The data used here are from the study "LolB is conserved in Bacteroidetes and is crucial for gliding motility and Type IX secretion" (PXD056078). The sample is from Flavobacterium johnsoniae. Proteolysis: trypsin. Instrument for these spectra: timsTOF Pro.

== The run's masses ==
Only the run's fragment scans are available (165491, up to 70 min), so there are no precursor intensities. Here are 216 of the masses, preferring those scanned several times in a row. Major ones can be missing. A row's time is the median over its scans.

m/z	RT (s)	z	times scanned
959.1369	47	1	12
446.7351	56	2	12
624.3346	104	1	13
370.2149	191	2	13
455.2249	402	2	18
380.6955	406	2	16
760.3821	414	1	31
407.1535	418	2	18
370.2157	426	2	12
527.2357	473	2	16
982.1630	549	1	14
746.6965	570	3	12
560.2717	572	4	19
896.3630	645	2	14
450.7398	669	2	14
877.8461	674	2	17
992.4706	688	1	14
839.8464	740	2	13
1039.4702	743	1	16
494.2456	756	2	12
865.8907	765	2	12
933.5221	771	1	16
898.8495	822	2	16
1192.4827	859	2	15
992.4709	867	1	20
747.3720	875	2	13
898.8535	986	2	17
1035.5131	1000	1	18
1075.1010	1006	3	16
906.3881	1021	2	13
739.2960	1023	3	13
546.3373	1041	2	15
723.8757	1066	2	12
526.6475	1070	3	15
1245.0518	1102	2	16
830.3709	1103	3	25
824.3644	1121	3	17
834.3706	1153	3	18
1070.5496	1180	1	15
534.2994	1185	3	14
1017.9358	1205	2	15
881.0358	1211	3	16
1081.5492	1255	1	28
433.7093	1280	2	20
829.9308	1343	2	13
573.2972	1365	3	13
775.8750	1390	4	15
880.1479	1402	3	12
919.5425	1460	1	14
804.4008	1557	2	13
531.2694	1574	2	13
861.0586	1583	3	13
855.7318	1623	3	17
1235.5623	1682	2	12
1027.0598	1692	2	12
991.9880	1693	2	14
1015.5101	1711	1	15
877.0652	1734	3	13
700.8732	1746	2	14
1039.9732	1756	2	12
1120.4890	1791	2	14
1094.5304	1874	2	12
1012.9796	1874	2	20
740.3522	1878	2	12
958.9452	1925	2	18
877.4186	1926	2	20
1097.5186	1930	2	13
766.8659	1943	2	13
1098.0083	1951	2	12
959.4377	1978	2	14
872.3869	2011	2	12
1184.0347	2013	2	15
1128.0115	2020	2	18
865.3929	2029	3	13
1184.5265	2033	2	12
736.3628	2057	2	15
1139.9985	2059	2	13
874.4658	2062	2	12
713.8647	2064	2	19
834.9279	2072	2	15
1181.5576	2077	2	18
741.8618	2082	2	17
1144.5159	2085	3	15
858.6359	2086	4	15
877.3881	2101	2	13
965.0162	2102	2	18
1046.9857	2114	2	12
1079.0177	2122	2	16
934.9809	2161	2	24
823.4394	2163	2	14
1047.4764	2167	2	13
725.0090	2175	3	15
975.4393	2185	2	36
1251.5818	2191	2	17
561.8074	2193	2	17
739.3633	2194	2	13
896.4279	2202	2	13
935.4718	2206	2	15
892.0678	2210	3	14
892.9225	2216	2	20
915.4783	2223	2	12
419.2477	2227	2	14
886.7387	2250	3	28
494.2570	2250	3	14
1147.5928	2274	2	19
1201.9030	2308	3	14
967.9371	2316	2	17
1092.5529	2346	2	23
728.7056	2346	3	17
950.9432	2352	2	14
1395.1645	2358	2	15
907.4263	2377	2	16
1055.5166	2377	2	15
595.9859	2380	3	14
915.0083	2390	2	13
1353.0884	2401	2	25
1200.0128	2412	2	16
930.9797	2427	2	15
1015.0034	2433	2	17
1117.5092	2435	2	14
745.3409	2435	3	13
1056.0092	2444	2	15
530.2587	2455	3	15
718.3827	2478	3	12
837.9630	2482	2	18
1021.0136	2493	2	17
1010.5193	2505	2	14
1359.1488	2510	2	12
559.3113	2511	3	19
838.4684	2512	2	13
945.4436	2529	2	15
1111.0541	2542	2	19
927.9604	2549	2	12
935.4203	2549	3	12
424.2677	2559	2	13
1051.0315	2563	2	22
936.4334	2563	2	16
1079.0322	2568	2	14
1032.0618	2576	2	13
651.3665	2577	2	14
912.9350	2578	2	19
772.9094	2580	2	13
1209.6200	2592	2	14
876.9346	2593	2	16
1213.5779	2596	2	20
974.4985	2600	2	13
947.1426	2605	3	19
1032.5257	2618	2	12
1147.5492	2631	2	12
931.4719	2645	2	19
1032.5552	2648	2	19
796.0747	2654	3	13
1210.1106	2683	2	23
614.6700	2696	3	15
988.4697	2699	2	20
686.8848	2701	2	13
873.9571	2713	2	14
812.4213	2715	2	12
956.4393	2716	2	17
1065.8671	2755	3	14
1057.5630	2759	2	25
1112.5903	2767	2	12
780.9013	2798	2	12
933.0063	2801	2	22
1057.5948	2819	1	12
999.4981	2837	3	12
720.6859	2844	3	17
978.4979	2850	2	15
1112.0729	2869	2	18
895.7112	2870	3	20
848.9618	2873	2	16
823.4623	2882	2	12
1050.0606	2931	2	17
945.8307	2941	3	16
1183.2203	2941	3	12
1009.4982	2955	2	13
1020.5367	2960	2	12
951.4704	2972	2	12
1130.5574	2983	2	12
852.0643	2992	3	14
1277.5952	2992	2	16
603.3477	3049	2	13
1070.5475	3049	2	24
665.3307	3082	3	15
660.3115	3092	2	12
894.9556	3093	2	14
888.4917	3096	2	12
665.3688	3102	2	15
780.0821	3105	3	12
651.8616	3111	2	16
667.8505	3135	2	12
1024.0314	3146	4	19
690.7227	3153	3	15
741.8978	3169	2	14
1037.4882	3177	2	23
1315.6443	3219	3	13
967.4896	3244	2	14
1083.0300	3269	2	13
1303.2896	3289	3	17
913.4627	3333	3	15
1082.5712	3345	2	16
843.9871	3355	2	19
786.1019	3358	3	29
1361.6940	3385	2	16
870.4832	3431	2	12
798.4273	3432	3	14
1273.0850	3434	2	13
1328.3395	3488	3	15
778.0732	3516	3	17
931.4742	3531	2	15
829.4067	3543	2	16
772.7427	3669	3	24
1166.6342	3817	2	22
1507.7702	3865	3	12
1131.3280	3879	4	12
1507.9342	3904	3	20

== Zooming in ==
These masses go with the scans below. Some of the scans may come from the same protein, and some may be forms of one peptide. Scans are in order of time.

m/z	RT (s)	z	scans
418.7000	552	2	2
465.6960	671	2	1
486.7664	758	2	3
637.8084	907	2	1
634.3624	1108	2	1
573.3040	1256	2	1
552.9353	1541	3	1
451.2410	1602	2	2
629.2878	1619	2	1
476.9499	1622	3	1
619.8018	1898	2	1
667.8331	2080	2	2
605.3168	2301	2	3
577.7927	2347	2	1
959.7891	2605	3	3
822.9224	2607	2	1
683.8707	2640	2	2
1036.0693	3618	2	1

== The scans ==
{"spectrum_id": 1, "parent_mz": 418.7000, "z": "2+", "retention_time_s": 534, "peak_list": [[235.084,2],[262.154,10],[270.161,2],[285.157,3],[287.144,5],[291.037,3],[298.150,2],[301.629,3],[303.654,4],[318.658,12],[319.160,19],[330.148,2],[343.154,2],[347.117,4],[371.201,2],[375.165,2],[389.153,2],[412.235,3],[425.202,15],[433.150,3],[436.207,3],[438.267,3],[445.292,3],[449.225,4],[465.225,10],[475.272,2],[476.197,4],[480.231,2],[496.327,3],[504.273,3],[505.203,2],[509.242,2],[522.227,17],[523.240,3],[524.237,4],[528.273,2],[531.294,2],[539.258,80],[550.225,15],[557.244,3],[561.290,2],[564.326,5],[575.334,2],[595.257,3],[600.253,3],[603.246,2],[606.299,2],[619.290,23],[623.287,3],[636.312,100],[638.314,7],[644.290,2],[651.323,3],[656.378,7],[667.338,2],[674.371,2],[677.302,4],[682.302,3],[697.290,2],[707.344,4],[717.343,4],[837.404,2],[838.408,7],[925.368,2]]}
Top hit: EAPNYSR (possible)
Peak identities: 262.154 y2, 318.658 y5 2+, 375.165 int PNY, 522.227 y4-NH3, 539.258 y4, 557.244 b5-H2O, 619.290 y5-NH3, 636.312 y5, 707.344 y6

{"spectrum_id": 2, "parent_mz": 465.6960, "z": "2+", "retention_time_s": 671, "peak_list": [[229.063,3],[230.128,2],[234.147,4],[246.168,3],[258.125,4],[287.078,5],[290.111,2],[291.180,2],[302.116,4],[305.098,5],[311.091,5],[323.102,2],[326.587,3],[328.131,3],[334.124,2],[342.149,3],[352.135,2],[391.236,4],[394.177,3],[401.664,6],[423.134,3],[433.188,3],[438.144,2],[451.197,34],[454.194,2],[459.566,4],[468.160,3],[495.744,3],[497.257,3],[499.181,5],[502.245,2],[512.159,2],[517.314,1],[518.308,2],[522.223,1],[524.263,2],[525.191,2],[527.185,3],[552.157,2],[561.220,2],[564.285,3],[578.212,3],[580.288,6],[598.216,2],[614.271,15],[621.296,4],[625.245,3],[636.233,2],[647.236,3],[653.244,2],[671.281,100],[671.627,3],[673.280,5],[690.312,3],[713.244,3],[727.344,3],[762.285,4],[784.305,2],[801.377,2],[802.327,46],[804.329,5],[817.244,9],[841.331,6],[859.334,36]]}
Top hit: AGMGYC[Carbamidomethyl]GSK (confident)
Peak identities: 234.147 y2, 352.135 int MGY, 401.664 y7 2+, 433.188 y4-H2O, 438.144 int GYC[Carbamidomethyl]G, 451.197 y4, 614.271 y5, 671.281 y6, 784.305 y7-H2O, 802.327 y7, 841.331 y8-H2O, 859.334 y8

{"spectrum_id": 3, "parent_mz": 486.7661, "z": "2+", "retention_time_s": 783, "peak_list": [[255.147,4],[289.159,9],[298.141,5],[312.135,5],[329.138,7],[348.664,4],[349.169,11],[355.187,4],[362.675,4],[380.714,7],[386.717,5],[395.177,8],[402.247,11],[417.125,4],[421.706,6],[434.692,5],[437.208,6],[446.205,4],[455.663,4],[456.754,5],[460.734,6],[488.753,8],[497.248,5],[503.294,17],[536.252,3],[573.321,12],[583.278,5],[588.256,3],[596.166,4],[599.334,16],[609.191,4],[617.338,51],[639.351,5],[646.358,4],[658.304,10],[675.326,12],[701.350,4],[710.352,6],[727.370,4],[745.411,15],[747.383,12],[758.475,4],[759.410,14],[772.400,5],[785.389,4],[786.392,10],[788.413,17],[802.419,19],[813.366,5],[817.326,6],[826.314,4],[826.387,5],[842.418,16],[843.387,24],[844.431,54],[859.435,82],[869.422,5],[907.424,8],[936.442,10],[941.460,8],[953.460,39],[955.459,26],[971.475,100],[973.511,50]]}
Top hit: LGGQNTLNR (confident)
Peak identities: 289.159 y2, 402.247 y3, 421.706 y8-NH3 2+, 503.294 y4, 617.338 y5, 785.389 y7-NH3, 802.419 y7, 842.418 y8-NH3, 859.435 y8

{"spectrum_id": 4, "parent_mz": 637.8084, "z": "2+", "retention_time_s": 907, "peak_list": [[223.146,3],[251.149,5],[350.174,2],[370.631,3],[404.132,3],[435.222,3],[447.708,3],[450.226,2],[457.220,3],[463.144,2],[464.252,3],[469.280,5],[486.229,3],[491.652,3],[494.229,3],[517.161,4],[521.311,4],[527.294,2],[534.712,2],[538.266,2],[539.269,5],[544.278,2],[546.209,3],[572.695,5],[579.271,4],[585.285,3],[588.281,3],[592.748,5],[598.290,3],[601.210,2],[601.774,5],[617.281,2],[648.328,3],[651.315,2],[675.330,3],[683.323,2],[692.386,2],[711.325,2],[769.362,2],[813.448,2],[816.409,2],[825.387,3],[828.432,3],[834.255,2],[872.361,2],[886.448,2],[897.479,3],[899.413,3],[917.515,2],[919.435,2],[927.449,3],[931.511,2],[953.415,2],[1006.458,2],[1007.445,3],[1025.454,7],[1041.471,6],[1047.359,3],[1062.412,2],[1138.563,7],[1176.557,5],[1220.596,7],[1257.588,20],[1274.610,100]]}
Top hit: HLASEVGMSESK (probable)
Peak identities: 251.149 b2, 447.708 b9-H2O 2+, 450.226 y4, 538.266 b5, 825.387 b8, 953.415 y9, 1006.458 y10-H2O, 1007.445 y10-NH3, 1041.471 b10, 1274.610 parent

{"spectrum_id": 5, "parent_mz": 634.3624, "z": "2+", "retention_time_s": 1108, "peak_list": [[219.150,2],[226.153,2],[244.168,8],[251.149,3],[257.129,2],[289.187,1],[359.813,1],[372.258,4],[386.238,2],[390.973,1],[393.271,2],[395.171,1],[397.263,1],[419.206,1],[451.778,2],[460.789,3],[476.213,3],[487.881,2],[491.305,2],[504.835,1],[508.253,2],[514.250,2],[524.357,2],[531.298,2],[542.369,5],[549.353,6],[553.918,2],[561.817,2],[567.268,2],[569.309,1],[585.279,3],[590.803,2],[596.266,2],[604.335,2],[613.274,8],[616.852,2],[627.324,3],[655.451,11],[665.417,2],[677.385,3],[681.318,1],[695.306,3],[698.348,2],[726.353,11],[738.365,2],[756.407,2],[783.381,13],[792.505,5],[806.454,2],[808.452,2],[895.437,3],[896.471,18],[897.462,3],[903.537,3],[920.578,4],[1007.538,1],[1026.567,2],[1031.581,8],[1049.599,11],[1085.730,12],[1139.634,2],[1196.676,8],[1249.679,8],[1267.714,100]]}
Top hit: AFEQHIGIKPK (confident)
Peak identities: 226.153 y2-H2O, 244.168 y2, 372.258 y3, 395.171 int EQH, 460.789 y8 2+, 476.213 b4, 508.253 int EQHI, 542.369 y5, 585.279 a5, 613.274 b5, 655.451 y6, 726.353 b6, 783.381 b7, 792.505 y7, 896.471 b8, 903.537 y8-NH3, 920.578 y8, 1007.538 b9-NH3, 1031.581 y9-H2O, 1049.599 y9, 1196.676 y10, 1267.714 parent

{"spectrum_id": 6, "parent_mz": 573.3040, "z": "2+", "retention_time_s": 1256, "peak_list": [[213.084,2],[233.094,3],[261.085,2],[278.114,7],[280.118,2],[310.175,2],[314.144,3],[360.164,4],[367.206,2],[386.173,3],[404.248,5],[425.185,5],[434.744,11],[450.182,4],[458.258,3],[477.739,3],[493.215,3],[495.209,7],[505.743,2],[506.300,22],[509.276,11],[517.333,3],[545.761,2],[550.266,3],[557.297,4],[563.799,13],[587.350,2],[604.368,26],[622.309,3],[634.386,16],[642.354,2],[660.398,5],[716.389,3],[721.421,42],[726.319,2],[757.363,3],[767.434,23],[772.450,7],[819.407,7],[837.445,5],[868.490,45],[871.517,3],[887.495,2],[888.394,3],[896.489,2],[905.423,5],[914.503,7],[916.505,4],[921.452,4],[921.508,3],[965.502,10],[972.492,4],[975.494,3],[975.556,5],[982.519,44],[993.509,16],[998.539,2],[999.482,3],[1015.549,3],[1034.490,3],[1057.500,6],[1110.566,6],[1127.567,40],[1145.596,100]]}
Top hit: YNFSKPVYK (confident)
Peak identities: 261.085 b2-NH3, 278.114 b2, 310.175 y2, 425.185 b3, 434.744 y7 2+, 506.300 y4, 622.309 b5-H2O, 634.386 y5, 721.421 y6, 819.407 b7-NH3, 868.490 y7, 965.502 y8-NH3, 982.519 y8, 999.482 b8, 1145.596 parent

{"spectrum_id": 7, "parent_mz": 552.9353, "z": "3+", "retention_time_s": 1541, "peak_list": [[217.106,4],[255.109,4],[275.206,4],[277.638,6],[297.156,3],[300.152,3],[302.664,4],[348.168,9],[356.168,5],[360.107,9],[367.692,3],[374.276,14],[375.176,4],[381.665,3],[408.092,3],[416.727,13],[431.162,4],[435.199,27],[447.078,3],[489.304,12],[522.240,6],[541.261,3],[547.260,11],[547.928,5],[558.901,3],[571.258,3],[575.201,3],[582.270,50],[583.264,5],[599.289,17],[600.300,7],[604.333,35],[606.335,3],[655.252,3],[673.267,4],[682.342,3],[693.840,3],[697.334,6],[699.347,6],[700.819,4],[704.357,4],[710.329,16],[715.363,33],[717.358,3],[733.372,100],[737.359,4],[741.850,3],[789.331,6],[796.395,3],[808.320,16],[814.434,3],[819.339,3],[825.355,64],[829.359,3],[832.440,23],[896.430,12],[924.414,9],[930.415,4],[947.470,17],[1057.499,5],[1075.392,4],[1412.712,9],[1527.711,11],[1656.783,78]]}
Top hit: DRYFQDVEDDVKK (confident)
Peak identities: 255.109 b2-NH3, 275.206 y2, 302.664 y5 2+, 360.107 int EDD, 374.276 y3, 416.727 y7 2+, 435.199 b3, 489.304 y4, 547.260 parent-NH3 3+, 582.270 b4, 604.333 y5, 710.329 b5, 715.363 y6-H2O, 733.372 y6, 808.320 b6-NH3, 814.434 y7-H2O, 825.355 b6, 832.440 y7, 896.430 a7, 924.414 b7, 947.470 y8, 1057.499 y9-H2O, 1656.783 parent

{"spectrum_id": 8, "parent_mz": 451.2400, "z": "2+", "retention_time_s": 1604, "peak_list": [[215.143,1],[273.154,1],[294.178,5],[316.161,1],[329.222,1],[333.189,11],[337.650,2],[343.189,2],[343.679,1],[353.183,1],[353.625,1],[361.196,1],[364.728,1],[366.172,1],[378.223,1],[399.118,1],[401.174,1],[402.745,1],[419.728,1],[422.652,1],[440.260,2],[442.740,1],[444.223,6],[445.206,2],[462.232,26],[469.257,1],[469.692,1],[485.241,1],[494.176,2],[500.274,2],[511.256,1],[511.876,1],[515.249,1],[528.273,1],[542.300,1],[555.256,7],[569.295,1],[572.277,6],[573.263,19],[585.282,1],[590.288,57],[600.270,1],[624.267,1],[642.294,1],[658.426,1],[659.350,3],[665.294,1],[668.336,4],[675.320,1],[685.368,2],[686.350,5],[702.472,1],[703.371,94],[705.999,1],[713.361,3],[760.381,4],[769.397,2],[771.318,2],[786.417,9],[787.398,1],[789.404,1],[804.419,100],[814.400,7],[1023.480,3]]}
Top hit: PTLQETGR (confident)
Peak identities: 294.178 b3-H2O, 316.161 y3-NH3, 333.189 y3, 343.189 y6-H2O 2+, 343.679 y6-NH3 2+, 444.223 y4-H2O, 445.206 y4-NH3, 462.232 y4, 569.295 b5, 572.277 y5-H2O, 573.263 y5-NH3, 590.288 y5, 685.368 y6-H2O, 686.350 y6-NH3, 703.371 y6, 786.417 y7-H2O, 787.398 y7-NH3, 804.419 y7

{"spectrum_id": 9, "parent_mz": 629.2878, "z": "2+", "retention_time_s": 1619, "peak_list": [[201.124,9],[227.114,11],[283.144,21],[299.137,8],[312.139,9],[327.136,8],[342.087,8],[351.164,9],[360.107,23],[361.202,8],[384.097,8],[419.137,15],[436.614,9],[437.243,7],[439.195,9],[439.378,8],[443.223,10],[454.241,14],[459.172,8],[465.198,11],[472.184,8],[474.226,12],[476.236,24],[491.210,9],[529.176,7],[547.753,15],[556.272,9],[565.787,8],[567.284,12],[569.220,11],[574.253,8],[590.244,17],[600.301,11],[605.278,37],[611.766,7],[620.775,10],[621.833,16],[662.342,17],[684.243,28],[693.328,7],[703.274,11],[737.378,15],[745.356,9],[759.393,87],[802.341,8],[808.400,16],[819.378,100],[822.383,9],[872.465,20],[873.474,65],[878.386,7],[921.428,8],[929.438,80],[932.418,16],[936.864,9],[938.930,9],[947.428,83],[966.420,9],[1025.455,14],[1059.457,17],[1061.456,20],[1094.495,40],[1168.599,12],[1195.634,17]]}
Top hit: YFQDVEDDVK (confident)
Peak identities: 283.144 a2, 361.202 y3, 439.195 b3, 459.172 int DVED, 474.226 y8 2+, 476.236 y4, 547.753 y9 2+, 605.278 y5, 620.775 parent-NH3 2+, 802.341 y7-NH3, 819.378 y7, 929.438 y8-H2O, 947.428 y8, 1094.495 y9

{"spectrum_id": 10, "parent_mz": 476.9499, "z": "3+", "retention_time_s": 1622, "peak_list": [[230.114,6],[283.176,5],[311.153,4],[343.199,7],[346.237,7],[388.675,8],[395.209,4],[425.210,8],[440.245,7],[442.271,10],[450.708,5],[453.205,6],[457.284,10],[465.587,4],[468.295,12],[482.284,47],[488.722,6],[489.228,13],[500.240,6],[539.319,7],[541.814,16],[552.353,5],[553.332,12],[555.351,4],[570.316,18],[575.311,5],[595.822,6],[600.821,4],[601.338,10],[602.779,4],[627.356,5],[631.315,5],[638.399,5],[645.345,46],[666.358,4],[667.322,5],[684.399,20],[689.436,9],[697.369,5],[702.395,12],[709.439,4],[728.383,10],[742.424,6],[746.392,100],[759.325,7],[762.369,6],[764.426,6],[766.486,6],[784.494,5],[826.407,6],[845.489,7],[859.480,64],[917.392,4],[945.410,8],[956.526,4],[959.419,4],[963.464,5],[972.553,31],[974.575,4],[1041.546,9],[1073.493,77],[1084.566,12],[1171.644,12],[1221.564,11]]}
Top hit: KVTQIITYHLGR (confident)
Peak identities: 230.114 int TQ, 343.199 int TQI, 440.245 b4-NH3, 457.284 b4, 482.284 y4, 541.814 y9-H2O 2+, 552.353 b5-H2O, 553.332 b5-NH3, 601.338 y10 2+, 645.345 y5, 728.383 y6-H2O, 746.392 y6, 766.486 b7-H2O, 784.494 b7, 859.480 y7, 972.553 y8

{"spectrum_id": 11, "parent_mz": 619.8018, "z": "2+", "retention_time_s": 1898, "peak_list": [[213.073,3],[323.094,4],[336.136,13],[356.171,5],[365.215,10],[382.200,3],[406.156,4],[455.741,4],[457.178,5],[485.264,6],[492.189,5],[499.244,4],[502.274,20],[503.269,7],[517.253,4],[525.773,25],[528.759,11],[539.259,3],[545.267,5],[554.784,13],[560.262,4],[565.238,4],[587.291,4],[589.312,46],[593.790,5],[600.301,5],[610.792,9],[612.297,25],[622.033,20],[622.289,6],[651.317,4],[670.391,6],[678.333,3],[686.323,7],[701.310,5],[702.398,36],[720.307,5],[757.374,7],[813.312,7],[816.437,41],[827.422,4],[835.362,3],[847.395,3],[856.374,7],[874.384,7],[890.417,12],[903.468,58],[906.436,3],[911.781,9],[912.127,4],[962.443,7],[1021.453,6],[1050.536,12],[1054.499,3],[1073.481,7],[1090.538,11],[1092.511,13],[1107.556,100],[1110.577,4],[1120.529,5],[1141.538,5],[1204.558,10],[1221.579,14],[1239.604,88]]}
Top hit: MGFSNLSHFAK (confident)
Peak identities: 336.136 b3, 356.171 int HFA, 365.215 y3, 502.274 y4, 517.253 y9-NH3 2+, 525.773 y9 2+, 545.267 y10-H2O 2+, 589.312 y5, 610.792 parent-H2O 2+, 702.398 y6, 720.307 b7-NH3, 816.437 y7, 856.374 b8-H2O, 874.384 b8, 903.468 y8, 1021.453 b9, 1050.536 y9, 1090.538 y10-NH3, 1092.511 b10, 1107.556 y10

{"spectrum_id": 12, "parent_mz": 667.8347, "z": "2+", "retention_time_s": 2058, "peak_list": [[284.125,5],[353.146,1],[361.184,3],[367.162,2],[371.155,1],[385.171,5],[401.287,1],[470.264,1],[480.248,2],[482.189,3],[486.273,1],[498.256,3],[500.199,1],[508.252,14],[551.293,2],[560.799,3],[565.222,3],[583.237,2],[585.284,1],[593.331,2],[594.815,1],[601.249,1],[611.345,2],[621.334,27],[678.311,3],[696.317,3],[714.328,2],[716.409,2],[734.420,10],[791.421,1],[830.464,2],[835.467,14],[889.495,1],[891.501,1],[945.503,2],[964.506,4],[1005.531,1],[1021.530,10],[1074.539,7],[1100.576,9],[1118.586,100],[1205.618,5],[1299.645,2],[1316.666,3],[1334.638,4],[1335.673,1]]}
Top hit: ESPGETIIFEGR (confident)
Peak identities: 284.125 int PGE, 353.146 b4-H2O, 361.184 y3, 371.155 b4, 385.171 int PGET, 482.189 b5-H2O, 498.256 int PGETI, 500.199 b5, 508.252 y4, 583.237 b6-H2O, 601.249 b6, 621.334 y5, 696.317 b7-H2O, 714.328 b7, 716.409 y6-H2O, 734.420 y6, 835.467 y7, 964.506 y8, 1021.530 y9, 1100.576 y10-H2O, 1118.586 y10, 1205.618 y11

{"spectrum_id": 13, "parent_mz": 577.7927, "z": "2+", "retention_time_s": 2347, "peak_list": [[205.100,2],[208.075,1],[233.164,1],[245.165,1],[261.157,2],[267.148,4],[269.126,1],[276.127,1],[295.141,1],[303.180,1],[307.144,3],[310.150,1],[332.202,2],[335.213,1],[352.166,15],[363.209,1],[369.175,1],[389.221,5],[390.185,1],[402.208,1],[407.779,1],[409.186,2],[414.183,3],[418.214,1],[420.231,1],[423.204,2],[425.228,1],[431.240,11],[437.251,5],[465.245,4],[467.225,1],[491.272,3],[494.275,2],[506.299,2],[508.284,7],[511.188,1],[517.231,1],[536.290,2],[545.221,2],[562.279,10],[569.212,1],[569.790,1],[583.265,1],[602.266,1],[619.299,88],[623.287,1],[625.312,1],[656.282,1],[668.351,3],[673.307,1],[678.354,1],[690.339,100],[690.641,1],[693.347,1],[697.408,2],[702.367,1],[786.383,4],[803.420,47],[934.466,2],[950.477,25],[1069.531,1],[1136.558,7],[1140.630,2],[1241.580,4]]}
Top hit: GFFLAGMQQR (confident)
Peak identities: 205.100 b2, 303.180 y2, 310.150 y5 2+, 352.166 b3, 389.221 int FLAG, 402.208 y7 2+, 431.240 y3, 465.245 b4, 467.225 y8-NH3 2+, 536.290 b5, 562.279 y4, 602.266 y5-NH3, 619.299 y5, 673.307 y6-NH3, 690.339 y6, 786.383 y7-NH3, 803.420 y7, 950.477 y8

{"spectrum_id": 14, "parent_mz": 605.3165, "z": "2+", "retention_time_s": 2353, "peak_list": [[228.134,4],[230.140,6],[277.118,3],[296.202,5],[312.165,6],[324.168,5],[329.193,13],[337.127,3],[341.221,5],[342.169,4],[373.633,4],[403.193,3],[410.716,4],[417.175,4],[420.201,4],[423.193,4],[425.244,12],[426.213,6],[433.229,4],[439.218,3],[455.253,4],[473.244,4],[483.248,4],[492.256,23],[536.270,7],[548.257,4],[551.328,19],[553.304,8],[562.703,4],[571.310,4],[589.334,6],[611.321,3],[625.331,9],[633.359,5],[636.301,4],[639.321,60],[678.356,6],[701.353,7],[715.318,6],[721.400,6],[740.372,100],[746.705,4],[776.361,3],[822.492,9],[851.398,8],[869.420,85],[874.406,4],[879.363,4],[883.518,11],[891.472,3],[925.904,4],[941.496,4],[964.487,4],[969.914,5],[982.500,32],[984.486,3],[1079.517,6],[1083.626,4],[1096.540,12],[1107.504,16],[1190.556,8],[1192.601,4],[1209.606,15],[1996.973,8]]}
Top hit: LNIETFYPGR (confident)
Peak identities: 228.134 b2, 312.165 y3-NH3, 329.193 y3, 341.221 b3, 492.256 y4, 571.310 b5, 639.321 y5, 701.353 b6-NH3, 740.372 y6, 851.398 y7-H2O, 869.420 y7, 964.487 y8-H2O, 982.500 y8, 1079.517 y9-NH3, 1096.540 y9

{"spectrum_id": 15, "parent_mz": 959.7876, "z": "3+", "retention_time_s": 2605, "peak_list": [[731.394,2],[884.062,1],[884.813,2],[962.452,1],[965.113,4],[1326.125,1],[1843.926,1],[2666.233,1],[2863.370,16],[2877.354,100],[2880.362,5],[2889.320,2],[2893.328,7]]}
Top hit: not identified

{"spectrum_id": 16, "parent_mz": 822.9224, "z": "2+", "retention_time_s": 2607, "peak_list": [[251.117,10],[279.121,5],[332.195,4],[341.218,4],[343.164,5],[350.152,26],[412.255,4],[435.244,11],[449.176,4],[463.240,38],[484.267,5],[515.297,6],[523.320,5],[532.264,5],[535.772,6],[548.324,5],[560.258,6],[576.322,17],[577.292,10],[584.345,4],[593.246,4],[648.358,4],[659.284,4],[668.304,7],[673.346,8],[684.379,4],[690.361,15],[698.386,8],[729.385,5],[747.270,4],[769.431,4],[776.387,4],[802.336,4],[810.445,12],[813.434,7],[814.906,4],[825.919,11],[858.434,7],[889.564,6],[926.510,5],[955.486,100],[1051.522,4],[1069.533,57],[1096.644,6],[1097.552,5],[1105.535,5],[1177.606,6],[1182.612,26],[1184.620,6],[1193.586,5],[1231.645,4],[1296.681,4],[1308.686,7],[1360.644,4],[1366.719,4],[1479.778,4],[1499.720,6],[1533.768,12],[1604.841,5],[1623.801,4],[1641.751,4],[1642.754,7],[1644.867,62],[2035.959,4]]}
Top hit: FMALINPETNPELR (confident)
Peak identities: 251.117 a2, 279.121 b2, 341.218 int LIN, 350.152 b3, 412.255 int ALIN, 435.244 a4, 463.240 b4, 548.324 a5, 576.322 b5, 648.358 y11 2+, 673.346 b6-NH3, 690.361 b6, 729.385 y6, 858.434 y7, 955.486 y8, 1051.522 y9-H2O, 1069.533 y9, 1182.612 y10, 1366.719 y12, 1479.778 y13-H2O

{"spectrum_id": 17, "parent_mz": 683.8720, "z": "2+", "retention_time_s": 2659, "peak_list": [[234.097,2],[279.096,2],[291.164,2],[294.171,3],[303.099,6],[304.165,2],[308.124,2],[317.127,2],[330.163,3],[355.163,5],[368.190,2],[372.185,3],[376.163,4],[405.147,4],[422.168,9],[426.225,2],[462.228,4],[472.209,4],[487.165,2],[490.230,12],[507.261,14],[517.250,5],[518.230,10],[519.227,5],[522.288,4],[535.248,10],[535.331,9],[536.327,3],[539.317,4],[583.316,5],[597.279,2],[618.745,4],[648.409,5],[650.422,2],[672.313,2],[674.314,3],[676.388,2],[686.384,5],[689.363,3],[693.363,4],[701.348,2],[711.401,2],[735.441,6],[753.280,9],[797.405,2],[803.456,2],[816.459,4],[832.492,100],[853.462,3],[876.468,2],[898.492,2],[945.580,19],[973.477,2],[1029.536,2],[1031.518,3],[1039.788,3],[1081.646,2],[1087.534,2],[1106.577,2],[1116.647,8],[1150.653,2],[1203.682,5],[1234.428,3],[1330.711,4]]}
Top hit: YSGNLPSIQIFK (confident)
Peak identities: 308.124 b3, 405.147 b4-NH3, 422.168 b4, 507.261 a5, 517.250 b5-H2O, 518.230 b5-NH3, 535.248 b5, 535.331 y4, 539.317 int PSIQI, 648.409 y5, 686.384 int PSIQIF, 735.441 y6, 832.492 y7, 945.580 y8, 1116.647 y10, 1203.682 y11

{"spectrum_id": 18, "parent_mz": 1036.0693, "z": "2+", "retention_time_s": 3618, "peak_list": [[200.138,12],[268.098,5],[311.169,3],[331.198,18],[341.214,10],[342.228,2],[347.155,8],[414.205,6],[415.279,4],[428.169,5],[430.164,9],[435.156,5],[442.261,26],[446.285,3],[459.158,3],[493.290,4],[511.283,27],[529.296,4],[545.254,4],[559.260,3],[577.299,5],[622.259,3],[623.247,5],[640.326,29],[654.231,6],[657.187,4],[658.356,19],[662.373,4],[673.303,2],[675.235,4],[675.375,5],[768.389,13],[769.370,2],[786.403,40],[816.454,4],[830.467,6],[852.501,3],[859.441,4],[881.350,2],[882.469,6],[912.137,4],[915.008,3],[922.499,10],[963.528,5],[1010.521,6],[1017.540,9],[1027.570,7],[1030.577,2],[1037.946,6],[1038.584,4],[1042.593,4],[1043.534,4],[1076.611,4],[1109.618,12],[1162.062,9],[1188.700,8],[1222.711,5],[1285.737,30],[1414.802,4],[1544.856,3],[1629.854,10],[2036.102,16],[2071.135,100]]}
Top hit: NIITSEQPILFEELLSPK (probable)
Peak identities: 200.138 a2, 331.198 y3, 341.214 b3, 442.261 b4, 511.283 b5-H2O, 529.296 b5, 640.326 b6-H2O, 768.389 b7-H2O, 769.370 b7-NH3, 786.403 b7, 922.499 y16 2+, 1027.570 parent-NH3 2+, 1109.618 b10, 1188.700 y10, 1285.737 y11, 1629.854 y14, 2071.135 parent

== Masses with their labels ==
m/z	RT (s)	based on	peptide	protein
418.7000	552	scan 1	EAPNYSR (uncertain)	guaB, if the peptide is right
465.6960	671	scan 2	AGMGYC[Carbamidomethyl]GSK	guaB
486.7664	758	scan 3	LGGQNTLNR	Transcriptional regulator, AraC family (A5FDG2)
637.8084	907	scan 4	HLASEVGMSESK	Transcriptional regulator, AraC family (A5FDG2)
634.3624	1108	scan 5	AFEQHIGIKPK	Transcriptional regulator, AraC family (A5FDG2)
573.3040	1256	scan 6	YNFSKPVYK	Urease accessory protein UreH-like transmembrane domain-containing protein (A0A1M5PB55)
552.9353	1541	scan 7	DRYFQDVEDDVKK	guaB
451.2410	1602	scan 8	PTLQETGR	guaB
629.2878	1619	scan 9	YFQDVEDDVK	guaB
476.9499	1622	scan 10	KVTQIITYHLGR	Urease accessory protein UreH-like transmembrane domain-containing protein (A0A1M5PB55)
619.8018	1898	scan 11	MGFSNLSHFAK	Transcriptional regulator, AraC family (A5FDG2)
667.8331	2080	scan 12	ESPGETIIFEGR	guaB
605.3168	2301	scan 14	LNIETFYPGR	Transcriptional regulator, AraC family (A5FDG2)
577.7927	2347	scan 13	GFFLAGMQQR	Urease accessory protein UreH-like transmembrane domain-containing protein (A0A1M5PB55)
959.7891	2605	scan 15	not assigned	-
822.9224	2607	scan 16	FMALINPETNPELR	3-hydroxyacyl-[acyl-carrier-protein] dehydratase (A0A1M6PY01)
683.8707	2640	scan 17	YSGNLPSIQIFK	Transcriptional regulator, AraC family (A5FDG2)
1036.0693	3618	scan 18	NIITSEQPILFEELLSPK	Transcriptional regulator, AraC family (A5FDG2)

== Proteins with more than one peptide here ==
- Scans 2, 7, 8, 9 and 12: 5 peptides of Inosine-5'-monophosphate dehydrogenase (guaB, A0A1M7C5P0). These scans cover residues 372-383, 403-415, 444-452 and 455-462 of its 490 residues. Scan 1 may belong here too.
- Scans 3, 4, 5, 11, 14, 17 and 18: 7 peptides of Transcriptional regulator, AraC family (Fjoh_3739, A5FDG2). These scans cover residues 66-74, 92-103, 106-115, 145-162, 237-248 and 291-312 of its 318 residues.
- Scans 6, 10 and 13: 3 peptides of Urease accessory protein UreH-like transmembrane domain-containing protein (SAMN05444388_105286, A0A1M5PB55). These scans cover residues 37-48, 65-74 and 97-105 of its 233 residues.